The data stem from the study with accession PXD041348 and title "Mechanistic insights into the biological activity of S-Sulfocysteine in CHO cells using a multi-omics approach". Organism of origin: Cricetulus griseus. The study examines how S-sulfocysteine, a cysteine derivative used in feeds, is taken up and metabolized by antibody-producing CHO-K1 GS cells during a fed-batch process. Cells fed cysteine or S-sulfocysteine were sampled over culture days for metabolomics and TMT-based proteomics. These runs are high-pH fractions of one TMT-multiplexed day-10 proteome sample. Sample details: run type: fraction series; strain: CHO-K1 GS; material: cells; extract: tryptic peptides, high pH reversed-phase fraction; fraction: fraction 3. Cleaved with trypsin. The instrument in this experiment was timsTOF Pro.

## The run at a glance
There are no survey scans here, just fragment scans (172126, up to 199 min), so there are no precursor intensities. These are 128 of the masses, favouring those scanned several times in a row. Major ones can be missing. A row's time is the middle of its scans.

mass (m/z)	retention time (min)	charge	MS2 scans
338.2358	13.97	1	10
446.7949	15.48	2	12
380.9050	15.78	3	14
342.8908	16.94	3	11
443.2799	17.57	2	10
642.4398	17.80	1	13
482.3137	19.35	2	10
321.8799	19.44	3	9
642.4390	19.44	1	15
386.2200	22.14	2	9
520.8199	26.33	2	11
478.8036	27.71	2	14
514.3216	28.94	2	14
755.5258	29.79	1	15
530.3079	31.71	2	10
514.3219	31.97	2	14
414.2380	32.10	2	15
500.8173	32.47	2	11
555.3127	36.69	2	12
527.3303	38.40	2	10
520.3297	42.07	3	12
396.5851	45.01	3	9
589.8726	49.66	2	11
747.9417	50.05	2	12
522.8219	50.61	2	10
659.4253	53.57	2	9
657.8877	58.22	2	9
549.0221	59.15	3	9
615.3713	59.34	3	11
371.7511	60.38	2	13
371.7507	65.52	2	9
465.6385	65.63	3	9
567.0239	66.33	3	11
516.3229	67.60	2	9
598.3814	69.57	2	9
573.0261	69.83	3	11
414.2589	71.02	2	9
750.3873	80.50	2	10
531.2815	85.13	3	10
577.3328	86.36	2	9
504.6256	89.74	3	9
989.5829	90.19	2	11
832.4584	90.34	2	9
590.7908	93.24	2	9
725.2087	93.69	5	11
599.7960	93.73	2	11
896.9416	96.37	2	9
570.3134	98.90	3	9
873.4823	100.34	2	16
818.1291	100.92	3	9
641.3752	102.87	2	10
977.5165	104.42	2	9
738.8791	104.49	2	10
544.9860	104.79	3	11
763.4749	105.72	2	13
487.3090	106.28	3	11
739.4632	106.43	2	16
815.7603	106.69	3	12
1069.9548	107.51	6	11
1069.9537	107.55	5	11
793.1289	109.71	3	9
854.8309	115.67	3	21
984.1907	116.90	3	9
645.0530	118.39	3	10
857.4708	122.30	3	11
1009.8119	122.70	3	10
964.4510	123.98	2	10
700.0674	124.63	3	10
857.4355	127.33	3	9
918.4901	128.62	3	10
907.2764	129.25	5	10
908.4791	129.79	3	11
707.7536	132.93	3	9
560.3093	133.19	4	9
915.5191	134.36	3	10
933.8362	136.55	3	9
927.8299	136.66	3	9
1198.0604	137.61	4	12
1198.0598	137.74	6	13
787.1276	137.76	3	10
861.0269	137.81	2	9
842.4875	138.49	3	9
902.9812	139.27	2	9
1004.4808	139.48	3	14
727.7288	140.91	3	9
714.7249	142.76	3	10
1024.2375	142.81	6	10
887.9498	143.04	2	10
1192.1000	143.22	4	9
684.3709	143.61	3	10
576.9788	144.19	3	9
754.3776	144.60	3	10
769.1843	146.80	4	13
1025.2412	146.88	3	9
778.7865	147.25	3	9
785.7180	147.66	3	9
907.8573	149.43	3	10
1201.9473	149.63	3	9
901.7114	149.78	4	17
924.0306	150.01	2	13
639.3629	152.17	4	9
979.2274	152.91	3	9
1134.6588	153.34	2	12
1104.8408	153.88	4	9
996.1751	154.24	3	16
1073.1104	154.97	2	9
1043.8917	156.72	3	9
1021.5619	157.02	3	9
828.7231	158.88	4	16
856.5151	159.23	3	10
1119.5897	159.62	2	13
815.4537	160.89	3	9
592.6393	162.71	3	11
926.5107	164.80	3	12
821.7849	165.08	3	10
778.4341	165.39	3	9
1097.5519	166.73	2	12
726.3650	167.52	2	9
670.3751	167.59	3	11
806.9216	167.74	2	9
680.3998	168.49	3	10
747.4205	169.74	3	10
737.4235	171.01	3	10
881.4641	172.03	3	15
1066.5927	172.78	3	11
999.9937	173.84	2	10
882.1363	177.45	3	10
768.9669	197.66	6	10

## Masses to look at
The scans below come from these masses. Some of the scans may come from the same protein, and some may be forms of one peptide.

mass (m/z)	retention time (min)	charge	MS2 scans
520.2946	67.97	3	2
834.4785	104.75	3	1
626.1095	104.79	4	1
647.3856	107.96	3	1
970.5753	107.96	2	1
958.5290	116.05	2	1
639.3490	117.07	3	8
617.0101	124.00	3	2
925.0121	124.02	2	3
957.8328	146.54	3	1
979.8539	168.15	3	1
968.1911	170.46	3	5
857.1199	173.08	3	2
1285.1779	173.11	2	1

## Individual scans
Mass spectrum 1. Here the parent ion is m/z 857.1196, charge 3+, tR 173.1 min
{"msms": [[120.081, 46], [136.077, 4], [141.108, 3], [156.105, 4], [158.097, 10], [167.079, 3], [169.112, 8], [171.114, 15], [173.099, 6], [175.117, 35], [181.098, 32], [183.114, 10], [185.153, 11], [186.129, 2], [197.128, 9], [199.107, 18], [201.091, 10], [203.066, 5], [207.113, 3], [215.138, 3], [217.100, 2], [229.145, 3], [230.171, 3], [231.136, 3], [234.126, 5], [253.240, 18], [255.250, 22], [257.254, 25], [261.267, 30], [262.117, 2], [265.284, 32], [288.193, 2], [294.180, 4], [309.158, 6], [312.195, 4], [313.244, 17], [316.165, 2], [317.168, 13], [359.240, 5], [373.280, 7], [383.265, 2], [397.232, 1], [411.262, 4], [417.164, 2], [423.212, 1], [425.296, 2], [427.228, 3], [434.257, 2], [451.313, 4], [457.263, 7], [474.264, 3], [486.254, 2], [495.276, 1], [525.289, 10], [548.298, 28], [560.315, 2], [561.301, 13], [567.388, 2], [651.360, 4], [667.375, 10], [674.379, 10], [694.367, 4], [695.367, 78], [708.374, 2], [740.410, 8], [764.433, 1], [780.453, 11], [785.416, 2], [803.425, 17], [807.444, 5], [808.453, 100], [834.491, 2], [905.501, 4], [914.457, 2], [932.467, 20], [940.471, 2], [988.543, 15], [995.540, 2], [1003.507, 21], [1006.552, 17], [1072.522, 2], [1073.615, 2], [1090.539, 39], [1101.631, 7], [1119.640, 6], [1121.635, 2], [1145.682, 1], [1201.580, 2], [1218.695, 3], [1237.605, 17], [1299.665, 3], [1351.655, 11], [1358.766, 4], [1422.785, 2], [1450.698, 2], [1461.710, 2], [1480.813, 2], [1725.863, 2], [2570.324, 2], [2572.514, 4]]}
Ion assignments: 175.117 y1 +R, 359.240 y3 +AI, 474.264 y4 +D, 561.301 y5 +S, 674.379 y6 +I, 803.425 y7 +E, 932.467 y8 +E, 1003.507 y9 +A, 1090.539 y10 +S, 1237.605 y11 +F, 1351.655 y12 +N, 1450.698 y13 +V, 434.257 b1 +(tmtpro)-E, 548.298 b2 +N, 695.367 b3 +F, 808.453 b4 +I, 905.501 b5 +P, 1006.552 b6 +T, 1119.640 b7 +I, 1218.695 b8 +V, 785.416 y7-H2O, 914.457 y8-H2O, 1072.522 y10-H2O, 988.543 b6-H2O, 1101.631 b7-H2O, 667.375 a3, 780.453 a4, 171.114 internal PT-CO, 181.098 internal PT-H2O, 197.128 internal TI-H2O, 199.107 internal PT, 203.066 internal SD, 215.138 internal TI, 262.117 internal NF, 411.262 internal PTIV, 417.164 internal SAEE, 120.081 Imm-F
Leading candidate: (tmtpro)-ENFIPTIVNFSAEEISDAIR, almost certain

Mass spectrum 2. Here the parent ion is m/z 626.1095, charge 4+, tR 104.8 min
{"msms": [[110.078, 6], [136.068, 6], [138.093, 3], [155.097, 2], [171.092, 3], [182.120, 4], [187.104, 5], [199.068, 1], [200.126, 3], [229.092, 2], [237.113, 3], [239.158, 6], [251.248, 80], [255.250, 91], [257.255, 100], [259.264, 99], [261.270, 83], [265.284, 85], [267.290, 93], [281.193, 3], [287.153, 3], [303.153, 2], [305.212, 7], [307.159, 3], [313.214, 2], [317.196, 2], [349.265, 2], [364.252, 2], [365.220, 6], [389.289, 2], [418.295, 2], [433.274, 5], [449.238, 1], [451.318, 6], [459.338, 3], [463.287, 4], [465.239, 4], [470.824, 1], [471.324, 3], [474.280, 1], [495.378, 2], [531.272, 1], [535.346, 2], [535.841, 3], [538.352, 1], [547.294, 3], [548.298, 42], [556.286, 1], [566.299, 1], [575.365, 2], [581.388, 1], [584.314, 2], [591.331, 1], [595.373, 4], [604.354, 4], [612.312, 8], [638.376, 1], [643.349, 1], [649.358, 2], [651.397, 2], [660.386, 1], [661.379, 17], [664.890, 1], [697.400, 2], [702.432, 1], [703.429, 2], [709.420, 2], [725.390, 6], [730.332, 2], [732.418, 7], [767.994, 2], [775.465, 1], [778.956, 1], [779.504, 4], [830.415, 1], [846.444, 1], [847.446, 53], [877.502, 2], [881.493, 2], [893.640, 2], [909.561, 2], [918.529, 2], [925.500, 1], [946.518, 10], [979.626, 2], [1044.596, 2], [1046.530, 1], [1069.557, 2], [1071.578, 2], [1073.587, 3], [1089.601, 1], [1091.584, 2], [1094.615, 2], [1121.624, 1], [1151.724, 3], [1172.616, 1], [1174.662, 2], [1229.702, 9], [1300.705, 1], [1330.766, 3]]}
Ion assignments: 451.318 y1 +K(tmtpro), 470.824 y3 2+ +GK(tmtpro), 535.346 y4 2+ +E, 1229.702 y5 +C(cam), 664.890 y6 2+ +V, 433.274 b1 +(tmtpro)-Q, 548.298 b2 +D, 661.379 b3 +L, 732.418 b4 +A, 847.446 b5 +D, 946.518 b6 +V, 531.272 b2-NH3, 830.415 b5-NH3, 305.212 cleaved tag
Leading candidate: (tmtpro)-QDLADVVQVC(cam)EGK(tmtpro)K(tmtpro), almost certain

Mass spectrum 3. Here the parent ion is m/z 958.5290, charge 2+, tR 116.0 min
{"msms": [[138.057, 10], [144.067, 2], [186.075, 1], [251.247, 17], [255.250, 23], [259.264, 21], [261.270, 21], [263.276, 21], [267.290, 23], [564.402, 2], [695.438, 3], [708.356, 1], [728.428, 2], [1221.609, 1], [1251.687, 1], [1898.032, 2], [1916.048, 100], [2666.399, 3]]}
Ion assignments: 564.402 y2 +LK(tmtpro), 695.438 y3 +M, 1221.609 b8, 1916.048 p
Leading candidate: (tmtpro)-DLC(cam)TENAIMLK(tmtpro), about even

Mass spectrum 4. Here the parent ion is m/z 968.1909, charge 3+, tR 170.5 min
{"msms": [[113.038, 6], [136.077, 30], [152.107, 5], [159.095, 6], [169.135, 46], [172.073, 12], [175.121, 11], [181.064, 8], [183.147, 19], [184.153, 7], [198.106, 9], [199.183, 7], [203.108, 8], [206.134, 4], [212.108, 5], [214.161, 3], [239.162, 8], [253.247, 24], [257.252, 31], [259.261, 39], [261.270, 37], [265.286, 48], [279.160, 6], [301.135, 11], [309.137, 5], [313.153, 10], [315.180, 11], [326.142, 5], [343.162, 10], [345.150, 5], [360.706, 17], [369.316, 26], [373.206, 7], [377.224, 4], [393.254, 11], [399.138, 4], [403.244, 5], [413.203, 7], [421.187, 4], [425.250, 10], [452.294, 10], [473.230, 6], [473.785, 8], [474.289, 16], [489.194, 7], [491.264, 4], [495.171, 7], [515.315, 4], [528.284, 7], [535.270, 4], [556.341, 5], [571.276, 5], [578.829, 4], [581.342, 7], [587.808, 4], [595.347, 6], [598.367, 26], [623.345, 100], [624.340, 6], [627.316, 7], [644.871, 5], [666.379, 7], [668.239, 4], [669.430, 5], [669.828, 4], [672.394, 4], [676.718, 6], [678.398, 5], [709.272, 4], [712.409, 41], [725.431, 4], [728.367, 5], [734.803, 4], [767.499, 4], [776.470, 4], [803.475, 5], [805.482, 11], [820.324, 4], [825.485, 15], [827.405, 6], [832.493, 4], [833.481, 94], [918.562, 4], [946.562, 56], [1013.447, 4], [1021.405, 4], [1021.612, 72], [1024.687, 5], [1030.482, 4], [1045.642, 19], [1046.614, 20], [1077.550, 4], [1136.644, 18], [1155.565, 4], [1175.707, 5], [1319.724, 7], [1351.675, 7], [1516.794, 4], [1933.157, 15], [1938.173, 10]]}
Ion assignments: 175.121 y1 +R, 598.367 y5, 712.409 y6 +N, 825.485 y7 +L, 1021.612 y9 +PV, 1136.644 y10 +D, 623.345 b3 +(tmtpro)-FGN, 833.481 b5 +PL, 946.562 b6 +L, 1045.642 b7 +V, 581.342 y5-NH3, 595.347 a3, 805.482 a5, 343.162 internal VQD, 495.171 internal ESYD, 666.379 internal PLLVQD, 136.077 Imm-Y
Leading candidate: (tmtpro)-FGNPLLVQDVESYDPVLNPVLNR, highly likely

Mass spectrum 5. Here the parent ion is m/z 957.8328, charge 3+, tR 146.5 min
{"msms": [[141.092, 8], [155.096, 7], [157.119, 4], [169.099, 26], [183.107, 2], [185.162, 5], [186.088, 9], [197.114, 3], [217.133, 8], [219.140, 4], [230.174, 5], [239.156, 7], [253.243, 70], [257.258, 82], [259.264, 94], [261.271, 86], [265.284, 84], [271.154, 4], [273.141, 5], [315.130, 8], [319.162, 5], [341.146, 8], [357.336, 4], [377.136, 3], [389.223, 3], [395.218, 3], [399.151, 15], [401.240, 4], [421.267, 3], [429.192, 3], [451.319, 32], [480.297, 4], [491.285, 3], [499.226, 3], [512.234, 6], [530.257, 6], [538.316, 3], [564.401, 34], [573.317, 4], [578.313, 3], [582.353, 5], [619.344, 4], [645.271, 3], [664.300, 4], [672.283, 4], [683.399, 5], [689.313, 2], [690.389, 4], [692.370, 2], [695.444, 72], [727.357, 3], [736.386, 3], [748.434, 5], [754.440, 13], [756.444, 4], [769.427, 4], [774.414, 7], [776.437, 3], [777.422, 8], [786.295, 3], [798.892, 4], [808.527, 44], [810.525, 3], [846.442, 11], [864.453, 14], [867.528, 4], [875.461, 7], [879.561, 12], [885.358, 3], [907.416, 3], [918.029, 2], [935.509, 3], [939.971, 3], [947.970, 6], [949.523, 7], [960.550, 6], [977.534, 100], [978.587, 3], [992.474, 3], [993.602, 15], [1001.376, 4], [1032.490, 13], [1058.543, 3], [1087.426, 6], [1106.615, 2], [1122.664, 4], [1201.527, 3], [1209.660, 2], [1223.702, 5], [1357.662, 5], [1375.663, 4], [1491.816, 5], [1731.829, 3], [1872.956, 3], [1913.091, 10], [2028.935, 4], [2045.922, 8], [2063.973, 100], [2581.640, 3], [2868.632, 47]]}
Ion assignments: 451.319 y1 +K(tmtpro), 564.401 y2 +L, 695.444 y3 +M, 808.527 y4 +I, 879.561 y5 +A, 993.602 y6 +N, 1122.664 y7 +E, 1223.702 y8 +T, 692.370 y9 2+ +C(cam), 947.970 y14 2+, 491.285 b1 +(tmtpro)-W, 619.344 b2 +Q, 690.389 b3 +A, 777.422 b4 +S, 864.453 b5 +S, 977.534 b6 +L, 1375.663 b10, 2063.973 b16, 846.442 b5-H2O, 1357.662 b10-H2O, 1731.829 b13-H2O, 2045.922 b16-H2O, 315.130 internal ENA, 399.151 internal PADD, 512.234 internal PADDL
Leading candidate: (tmtpro)-WQASSLPADDLC(cam)TENAIMLK(tmtpro), almost certain

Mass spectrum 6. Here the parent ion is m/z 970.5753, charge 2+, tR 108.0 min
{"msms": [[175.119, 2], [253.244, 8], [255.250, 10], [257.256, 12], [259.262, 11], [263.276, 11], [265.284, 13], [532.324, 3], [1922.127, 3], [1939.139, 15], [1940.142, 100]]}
Ion assignments: 175.119 y1 +R, 532.324 y4 +PLF, 1940.142 p
Leading candidate: (tmtpro)-TVENIK(tmtpro)DPLFR, about even

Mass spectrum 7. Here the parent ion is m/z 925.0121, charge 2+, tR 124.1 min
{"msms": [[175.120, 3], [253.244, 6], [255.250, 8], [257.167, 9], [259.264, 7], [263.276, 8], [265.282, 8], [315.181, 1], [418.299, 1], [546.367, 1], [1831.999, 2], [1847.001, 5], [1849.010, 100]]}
Ion assignments: 175.120 y1 +R, 418.299 b1 +(tmtpro)-I, 546.367 b2 +Q, 1849.010 p
Leading candidate: (tmtpro)-IQGLTVEQAEAVMR, about even

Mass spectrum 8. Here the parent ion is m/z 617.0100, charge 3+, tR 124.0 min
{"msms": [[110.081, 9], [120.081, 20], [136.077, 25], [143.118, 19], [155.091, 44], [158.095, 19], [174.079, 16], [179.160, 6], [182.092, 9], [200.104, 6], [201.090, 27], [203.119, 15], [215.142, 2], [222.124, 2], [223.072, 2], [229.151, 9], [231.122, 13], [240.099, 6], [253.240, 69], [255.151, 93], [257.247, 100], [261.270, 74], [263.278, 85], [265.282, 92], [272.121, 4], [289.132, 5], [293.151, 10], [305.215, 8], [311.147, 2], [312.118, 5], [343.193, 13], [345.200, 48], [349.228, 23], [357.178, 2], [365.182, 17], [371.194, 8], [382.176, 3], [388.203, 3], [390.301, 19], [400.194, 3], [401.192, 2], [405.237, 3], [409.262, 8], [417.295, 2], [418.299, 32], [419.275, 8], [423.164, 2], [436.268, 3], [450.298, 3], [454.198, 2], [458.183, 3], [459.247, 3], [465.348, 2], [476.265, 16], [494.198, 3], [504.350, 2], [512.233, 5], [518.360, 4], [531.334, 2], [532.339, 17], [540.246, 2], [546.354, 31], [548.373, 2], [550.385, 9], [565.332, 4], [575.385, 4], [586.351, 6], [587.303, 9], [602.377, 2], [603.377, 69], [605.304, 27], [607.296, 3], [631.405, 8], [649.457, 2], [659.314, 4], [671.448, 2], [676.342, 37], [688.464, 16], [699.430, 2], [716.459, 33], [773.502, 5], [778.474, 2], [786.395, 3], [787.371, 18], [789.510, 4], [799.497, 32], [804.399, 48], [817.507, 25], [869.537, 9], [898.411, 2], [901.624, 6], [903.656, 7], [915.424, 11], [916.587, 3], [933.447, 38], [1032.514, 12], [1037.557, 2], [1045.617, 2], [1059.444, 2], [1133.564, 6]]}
Ion assignments: 203.119 y3 2+ +VMR, 476.265 y4 +A, 605.304 y5 +E, 676.342 y6 +A, 804.399 y7 +Q, 933.447 y8 +E, 1032.514 y9 +V, 1133.564 y10 +T, 418.299 b1 +(tmtpro)-I, 546.354 b2 +Q, 603.377 b3 +G, 716.459 b4 +L, 817.507 b5 +T, 916.587 b6 +V, 1045.617 b7 +E, 158.095 y1-NH3, 289.132 y2-NH3, 388.203 y3-NH3, 587.303 y5-H2O, 659.314 y6-NH3, 786.395 y7-H2O, 787.371 y7-NH3, 915.424 y8-H2O, 586.351 b3-NH3, 699.430 b4-NH3, 799.497 b5-H2O, 390.301 a1, 518.360 a2, 575.385 a3, 688.464 a4, 789.510 a5, 272.121 internal AEA, 357.178 internal VEQ, 371.194 internal AEAV, 305.215 cleaved tag
Leading candidate: (tmtpro)-IQGLTVEQAEAVMR, almost certain
Likely also present: (tmtpro)-NLVFSDGYVVK(tmtpro) (3+, m/z 617.03): 532.339 b2, 550.385 y2, 631.405 b3, 649.457 y3, 778.474 b4, 869.537 y5, 1037.557 b7

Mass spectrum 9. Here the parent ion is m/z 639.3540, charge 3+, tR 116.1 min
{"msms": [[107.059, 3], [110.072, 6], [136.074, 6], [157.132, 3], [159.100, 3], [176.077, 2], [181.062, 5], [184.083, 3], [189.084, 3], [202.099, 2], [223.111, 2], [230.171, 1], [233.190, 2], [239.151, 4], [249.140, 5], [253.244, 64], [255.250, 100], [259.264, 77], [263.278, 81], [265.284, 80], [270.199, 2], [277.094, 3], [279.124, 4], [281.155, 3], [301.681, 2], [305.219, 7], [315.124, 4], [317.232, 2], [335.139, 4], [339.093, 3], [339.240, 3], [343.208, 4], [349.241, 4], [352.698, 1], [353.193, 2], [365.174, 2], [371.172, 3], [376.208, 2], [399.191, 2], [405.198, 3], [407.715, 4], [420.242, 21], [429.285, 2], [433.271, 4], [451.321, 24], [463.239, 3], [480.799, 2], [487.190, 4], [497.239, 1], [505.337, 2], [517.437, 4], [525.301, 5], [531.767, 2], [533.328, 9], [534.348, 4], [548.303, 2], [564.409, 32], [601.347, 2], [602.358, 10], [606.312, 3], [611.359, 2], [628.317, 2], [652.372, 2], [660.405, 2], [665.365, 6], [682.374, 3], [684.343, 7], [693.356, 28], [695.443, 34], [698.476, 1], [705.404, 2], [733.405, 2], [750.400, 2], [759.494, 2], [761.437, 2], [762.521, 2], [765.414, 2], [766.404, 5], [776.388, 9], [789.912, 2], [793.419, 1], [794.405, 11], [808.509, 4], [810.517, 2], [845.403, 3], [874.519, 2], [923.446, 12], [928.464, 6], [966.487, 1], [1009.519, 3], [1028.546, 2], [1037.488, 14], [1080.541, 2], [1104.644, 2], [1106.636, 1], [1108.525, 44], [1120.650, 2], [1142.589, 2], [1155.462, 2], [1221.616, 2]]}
Compared with scan 5, this peptide measures about 955.44 Da lighter. Shared peaks include scan 5's y1, y2 and y3. Shifted by that mass: that scan's b16 to 1108.525 (b7 here).
Ion assignments: 451.321 y1 +K(tmtpro), 564.409 y2 +L, 695.443 y3 +M, 420.242 b1 +(tmtpro)-D, 533.328 b2 +L, 693.356 b3 +C(cam), 794.405 b4 +T, 923.446 b5 +E, 1037.488 b6 +N, 1108.525 b7 +A, 1221.616 b8 +I, 1104.644 y7-H2O, 776.388 b4-H2O, 505.337 a2, 665.365 a3
Leading candidate: (tmtpro)-DLC(cam)TENAIMLK(tmtpro), almost certain

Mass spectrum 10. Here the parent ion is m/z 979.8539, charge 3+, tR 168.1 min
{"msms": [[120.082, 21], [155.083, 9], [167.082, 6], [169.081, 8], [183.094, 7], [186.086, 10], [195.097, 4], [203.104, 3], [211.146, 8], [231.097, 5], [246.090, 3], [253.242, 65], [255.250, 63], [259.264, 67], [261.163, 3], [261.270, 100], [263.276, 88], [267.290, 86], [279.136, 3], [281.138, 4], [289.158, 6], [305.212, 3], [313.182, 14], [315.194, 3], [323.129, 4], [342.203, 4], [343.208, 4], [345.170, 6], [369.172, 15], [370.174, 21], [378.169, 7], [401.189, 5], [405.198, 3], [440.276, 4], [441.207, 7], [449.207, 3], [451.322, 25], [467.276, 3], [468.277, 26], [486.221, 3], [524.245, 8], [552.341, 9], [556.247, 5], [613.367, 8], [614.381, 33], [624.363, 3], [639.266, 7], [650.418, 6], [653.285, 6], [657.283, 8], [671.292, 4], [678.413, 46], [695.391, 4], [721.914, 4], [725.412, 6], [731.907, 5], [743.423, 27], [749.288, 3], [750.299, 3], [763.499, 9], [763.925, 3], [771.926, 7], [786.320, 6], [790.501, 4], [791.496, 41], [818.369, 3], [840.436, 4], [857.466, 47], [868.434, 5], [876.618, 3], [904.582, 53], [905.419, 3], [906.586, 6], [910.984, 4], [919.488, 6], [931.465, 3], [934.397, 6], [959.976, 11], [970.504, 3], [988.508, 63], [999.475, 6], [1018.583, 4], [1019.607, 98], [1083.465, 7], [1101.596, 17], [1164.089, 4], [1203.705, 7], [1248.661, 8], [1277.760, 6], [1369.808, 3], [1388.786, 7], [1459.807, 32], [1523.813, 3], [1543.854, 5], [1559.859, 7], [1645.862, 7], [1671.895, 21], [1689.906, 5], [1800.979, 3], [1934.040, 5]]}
Ion assignments: 451.322 y1 +K(tmtpro), 614.381 y2 +Y, 743.423 y3 +E, 857.466 y4 +N, 988.508 y5 +M, 1101.596 y6 +I, 1248.661 y7 +F, 959.976 y14 2+, 468.277 b1 +(tmtpro)-Y, 678.413 b3 +PL, 791.496 b4 +I, 904.582 b5 +I, 1019.607 b6 +D, 1203.705 b8 +PS, 1388.786 b10 +GQ, 1459.807 b11 +A, 1689.906 b13 +TE, 725.412 y3-H2O, 840.436 y4-NH3, 970.504 y5-H2O, 1671.895 b13-H2O, 440.276 a1, 650.418 a3, 763.499 a4, 186.086 internal GQ, 203.104 internal TE-CO, 211.146 internal PL, 231.097 internal TE, 246.090 internal MN, 342.203 internal IID, 370.174 internal PSGQ, 441.207 internal PSGQA, 552.341 internal PLIID, 120.082 Imm-F, 305.212 cleaved tag
Leading candidate: (tmtpro)-YPLIIDPSGQATEFIMNEYK(tmtpro), almost certain

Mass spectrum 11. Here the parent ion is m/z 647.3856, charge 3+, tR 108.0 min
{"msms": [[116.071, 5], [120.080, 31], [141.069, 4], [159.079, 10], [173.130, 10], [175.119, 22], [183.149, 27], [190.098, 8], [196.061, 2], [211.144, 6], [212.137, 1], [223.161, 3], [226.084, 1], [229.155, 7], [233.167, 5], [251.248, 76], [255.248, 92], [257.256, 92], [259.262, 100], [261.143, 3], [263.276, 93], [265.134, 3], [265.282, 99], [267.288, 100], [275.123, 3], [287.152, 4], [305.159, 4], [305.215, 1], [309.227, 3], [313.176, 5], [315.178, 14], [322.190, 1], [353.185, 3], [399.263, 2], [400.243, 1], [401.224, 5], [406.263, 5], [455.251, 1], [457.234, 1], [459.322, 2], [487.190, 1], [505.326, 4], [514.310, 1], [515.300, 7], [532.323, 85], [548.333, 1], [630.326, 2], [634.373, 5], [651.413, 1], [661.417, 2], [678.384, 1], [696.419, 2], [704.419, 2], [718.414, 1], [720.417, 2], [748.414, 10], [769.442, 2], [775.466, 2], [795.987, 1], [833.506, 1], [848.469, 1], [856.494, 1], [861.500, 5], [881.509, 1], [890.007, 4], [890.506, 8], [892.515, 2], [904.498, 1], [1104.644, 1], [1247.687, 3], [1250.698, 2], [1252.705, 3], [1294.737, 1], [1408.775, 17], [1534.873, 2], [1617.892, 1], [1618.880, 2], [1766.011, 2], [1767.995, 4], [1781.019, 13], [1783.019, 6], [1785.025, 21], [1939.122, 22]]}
Ion assignments: 175.119 y1 +R, 322.190 y2 +F, 532.323 y4 +PL, 718.414 y9 2+, 1534.873 y10 +V, 406.263 b1 +(tmtpro)-T, 505.326 b2 +V, 634.373 b3 +E, 748.414 b4 +N, 861.500 b5 +I, 305.159 y2-NH3, 514.310 y4-H2O, 515.300 y4-NH3, 630.326 y5-NH3, 315.178 y5-H2O 2+, 720.417 a4, 833.506 a5, 120.080 Imm-F, 305.215 cleaved tag
Leading candidate: (tmtpro)-TVENIK(tmtpro)DPLFR, almost certain

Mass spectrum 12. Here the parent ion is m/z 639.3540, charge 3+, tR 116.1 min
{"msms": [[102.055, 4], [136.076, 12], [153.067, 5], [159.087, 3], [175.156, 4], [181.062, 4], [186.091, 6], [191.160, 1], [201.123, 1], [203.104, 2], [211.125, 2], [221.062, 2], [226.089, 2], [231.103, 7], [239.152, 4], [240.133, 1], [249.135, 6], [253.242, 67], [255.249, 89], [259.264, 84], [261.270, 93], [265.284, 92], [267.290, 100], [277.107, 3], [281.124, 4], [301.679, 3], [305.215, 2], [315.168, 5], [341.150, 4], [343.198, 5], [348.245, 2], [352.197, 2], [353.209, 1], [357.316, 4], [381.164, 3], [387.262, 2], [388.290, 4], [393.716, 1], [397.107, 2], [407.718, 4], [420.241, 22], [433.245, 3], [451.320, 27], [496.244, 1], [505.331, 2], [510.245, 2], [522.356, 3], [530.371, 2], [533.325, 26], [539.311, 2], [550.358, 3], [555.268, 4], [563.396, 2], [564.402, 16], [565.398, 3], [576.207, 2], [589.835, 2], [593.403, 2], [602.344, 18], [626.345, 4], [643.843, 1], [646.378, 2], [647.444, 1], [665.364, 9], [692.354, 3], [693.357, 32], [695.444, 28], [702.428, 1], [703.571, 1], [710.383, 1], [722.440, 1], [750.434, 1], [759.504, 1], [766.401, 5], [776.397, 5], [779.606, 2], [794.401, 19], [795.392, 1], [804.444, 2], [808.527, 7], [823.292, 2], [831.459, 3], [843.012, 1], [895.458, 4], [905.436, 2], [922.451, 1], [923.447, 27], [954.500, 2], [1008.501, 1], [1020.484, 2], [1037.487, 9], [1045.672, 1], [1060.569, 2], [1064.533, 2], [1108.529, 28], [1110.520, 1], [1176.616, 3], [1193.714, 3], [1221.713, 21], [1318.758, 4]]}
The same precursor as scan 9 and at about the same time. Recurring here: that scan's b3, b4, b5, b6, b7, y1, y2 and y3.
Ion assignments: 451.320 y1 +K(tmtpro), 564.402 y2 +L, 695.444 y3 +M, 808.527 y4 +I, 420.241 b1 +(tmtpro)-D, 533.325 b2 +L, 693.357 b3 +C(cam), 794.401 b4 +T, 923.447 b5 +E, 1037.487 b6 +N, 1108.529 b7 +A, 776.397 b4-H2O, 905.436 b5-H2O, 505.331 a2, 665.364 a3, 102.055 Imm-E, 305.215 cleaved tag
Leading candidate: (tmtpro)-DLC(cam)TENAIMLK(tmtpro), almost certain

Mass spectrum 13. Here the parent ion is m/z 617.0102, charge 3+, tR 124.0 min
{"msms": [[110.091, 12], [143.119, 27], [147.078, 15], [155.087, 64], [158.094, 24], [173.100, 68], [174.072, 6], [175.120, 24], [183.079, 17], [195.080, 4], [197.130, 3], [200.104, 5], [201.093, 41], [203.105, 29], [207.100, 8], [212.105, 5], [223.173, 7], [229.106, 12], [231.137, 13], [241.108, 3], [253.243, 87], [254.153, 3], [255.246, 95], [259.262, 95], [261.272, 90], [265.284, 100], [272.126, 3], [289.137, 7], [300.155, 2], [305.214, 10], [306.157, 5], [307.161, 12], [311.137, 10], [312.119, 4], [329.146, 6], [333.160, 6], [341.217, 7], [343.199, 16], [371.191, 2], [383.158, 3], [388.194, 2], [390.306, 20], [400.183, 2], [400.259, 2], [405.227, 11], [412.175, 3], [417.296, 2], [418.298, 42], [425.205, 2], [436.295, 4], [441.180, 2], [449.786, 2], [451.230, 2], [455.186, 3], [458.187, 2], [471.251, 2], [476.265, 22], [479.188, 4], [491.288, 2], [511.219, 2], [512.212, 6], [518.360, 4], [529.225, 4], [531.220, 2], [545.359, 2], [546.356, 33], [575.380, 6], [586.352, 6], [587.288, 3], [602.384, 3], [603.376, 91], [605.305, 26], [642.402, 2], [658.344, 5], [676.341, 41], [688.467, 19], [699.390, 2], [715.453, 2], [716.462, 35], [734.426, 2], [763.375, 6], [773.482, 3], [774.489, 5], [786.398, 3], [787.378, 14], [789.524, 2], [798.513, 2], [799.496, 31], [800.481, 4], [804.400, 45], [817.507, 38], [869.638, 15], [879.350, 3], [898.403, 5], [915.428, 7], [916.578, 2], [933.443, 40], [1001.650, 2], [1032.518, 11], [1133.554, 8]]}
Same precursor as scan 8 and at about the same time. The peaks in common include scan 8's b6, y4, y5, y6, y7, y8, y9 and y10.
Ion assignments: 175.120 y1 +R, 306.157 y2 +M, 405.227 y3 +V, 476.265 y4 +A, 605.305 y5 +E, 676.341 y6 +A, 804.400 y7 +Q, 933.443 y8 +E, 1032.518 y9 +V, 1133.554 y10 +T, 418.298 b1 +(tmtpro)-I, 546.356 b2 +Q, 603.376 b3 +G, 716.462 b4 +L, 817.507 b5 +T, 916.578 b6 +V, 158.094 y1-NH3, 587.288 y5-H2O, 786.398 y7-H2O, 787.378 y7-NH3, 915.428 y8-H2O, 586.352 b3-NH3, 799.496 b5-H2O, 800.481 b5-NH3, 390.306 a1, 518.360 a2, 575.380 a3, 688.467 a4, 272.126 internal AEA, 300.155 internal EAV, 311.137 internal EQA-H2O, 329.146 internal EQA, 371.191 internal AEAV, 400.183 internal QAEA, 458.187 internal EQAE, 305.214 cleaved tag
Leading candidate: (tmtpro)-IQGLTVEQAEAVMR, almost certain

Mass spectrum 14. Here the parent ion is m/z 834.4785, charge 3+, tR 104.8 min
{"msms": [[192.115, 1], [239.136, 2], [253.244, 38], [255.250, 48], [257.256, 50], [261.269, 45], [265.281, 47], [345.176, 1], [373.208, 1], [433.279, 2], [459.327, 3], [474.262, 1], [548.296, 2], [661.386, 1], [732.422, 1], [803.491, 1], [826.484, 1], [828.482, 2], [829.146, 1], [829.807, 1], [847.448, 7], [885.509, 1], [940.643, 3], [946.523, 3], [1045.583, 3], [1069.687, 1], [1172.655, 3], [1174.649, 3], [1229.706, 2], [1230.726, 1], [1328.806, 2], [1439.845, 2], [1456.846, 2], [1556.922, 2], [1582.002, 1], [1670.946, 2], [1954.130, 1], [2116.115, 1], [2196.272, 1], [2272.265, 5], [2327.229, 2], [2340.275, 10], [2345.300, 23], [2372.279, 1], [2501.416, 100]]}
The same neutral mass as scan 2, in a different charge state and at about the same time. The peaks in common include scan 2's b1, b2, b3, b4, b5, b6 and y5.
Ion assignments: 940.643 y3 +GK(tmtpro)K(tmtpro), 1069.687 y4 +E, 1229.706 y5 +C(cam), 1456.846 y7 +QV, 885.509 y10 2+ +DVV, 1954.130 y12 +LA, 433.279 b1 +(tmtpro)-Q, 548.296 b2 +D, 661.386 b3 +L, 732.422 b4 +A, 847.448 b5 +D, 946.523 b6 +V, 1045.583 b7 +V, 828.482 p-H2O 3+, 2501.416 p
Leading candidate: (tmtpro)-QDLADVVQVC(cam)EGK(tmtpro)K(tmtpro), highly likely

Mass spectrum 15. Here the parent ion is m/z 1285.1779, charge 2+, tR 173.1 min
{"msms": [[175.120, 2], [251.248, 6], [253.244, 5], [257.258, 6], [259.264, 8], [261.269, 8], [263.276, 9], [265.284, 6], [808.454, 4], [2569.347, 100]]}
Ion assignments: 175.120 y1 +R, 808.454 b4, 2569.347 p
Leading candidate: (tmtpro)-ENFIPTIVNFSAEEISDAIR, about even

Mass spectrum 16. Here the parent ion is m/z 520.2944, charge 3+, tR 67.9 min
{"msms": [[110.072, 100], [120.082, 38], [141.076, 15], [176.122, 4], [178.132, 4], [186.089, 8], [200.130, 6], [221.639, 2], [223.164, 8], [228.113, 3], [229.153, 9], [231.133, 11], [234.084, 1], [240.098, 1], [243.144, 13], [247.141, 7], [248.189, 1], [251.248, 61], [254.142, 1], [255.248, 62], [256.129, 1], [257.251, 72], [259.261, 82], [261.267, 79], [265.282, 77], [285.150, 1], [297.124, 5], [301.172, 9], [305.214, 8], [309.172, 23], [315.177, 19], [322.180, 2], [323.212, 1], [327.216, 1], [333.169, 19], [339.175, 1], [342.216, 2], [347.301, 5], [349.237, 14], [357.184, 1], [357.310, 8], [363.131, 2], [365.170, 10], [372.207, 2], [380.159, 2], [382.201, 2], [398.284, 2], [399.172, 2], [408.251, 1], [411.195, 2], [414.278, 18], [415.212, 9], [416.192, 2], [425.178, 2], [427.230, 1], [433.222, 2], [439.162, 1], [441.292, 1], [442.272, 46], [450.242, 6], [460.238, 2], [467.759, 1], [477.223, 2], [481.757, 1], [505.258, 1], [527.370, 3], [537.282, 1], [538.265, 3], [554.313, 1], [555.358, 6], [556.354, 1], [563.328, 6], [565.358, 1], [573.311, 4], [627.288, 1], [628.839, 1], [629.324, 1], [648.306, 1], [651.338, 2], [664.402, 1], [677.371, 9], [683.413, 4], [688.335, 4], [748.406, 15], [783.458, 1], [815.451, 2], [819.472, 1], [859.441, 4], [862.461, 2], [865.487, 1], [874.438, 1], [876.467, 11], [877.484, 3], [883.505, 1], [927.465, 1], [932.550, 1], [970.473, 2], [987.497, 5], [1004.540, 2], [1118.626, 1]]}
Ion assignments: 450.242 y3 +QFR, 563.328 y4 +I, 677.371 y5 +N, 748.406 y6 +A, 876.467 y7 +Q, 1004.540 y8 +Q, 442.272 b1 +(tmtpro)-H, 221.639 b1 2+, 555.358 b2 +L, 683.413 b3 +Q, 342.216 b3 2+, 433.222 y3-NH3, 859.441 y7-NH3, 987.497 y8-NH3, 865.487 b5-NH3, 414.278 a1, 427.230 internal QANI, 110.072 Imm-H, 120.082 Imm-F, 305.214 cleaved tag
Leading candidate: (tmtpro)-HLQQANIQFR, more likely than not

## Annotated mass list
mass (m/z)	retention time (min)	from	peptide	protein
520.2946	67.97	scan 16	(tmtpro)-HLQQANIQFR (uncertain)	Dync1h1, if the peptide is right
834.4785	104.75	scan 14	(tmtpro)-QDLADVVQVC(cam)EGK(tmtpro)K(tmtpro)	Dync1h1
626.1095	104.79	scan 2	(tmtpro)-QDLADVVQVC(cam)EGK(tmtpro)K(tmtpro)	Dync1h1
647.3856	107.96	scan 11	(tmtpro)-TVENIK(tmtpro)DPLFR	Dync1h1
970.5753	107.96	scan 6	(tmtpro)-TVENIK(tmtpro)DPLFR (uncertain)	Dync1h1, if the peptide is right
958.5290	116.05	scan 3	(tmtpro)-DLC(cam)TENAIMLK(tmtpro) (uncertain)	Dync1h1, if the peptide is right
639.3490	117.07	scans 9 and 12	(tmtpro)-DLC(cam)TENAIMLK(tmtpro)	Dync1h1
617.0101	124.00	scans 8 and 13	(tmtpro)-IQGLTVEQAEAVMR	Dync1h1
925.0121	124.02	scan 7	(tmtpro)-IQGLTVEQAEAVMR (uncertain)	Dync1h1, if the peptide is right
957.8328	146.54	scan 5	(tmtpro)-WQASSLPADDLC(cam)TENAIMLK(tmtpro)	Dync1h1
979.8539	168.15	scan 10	(tmtpro)-YPLIIDPSGQATEFIMNEYK(tmtpro)	Dync1h1
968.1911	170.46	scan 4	(tmtpro)-FGNPLLVQDVESYDPVLNPVLNR	Dync1h1
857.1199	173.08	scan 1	(tmtpro)-ENFIPTIVNFSAEEISDAIR	Dync1h1
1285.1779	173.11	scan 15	(tmtpro)-ENFIPTIVNFSAEEISDAIR (uncertain)	Dync1h1, if the peptide is right

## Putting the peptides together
- Scans 1, 2, 4, 5, 8, 9, 10, 11, 12, 13 and 14: 8 peptides of Cytoplasmic dynein 1 heavy chain 1 (Dync1h1, A0A8C2QIZ6). These scans cover residues 3349-3368, 3566-3585, 3590-3609, 3633-3655, 3928-3941, 4405-4415 and 4433-4446 of its 4650 residues. Scans 3, 6, 7, 15 and 16 may belong here too.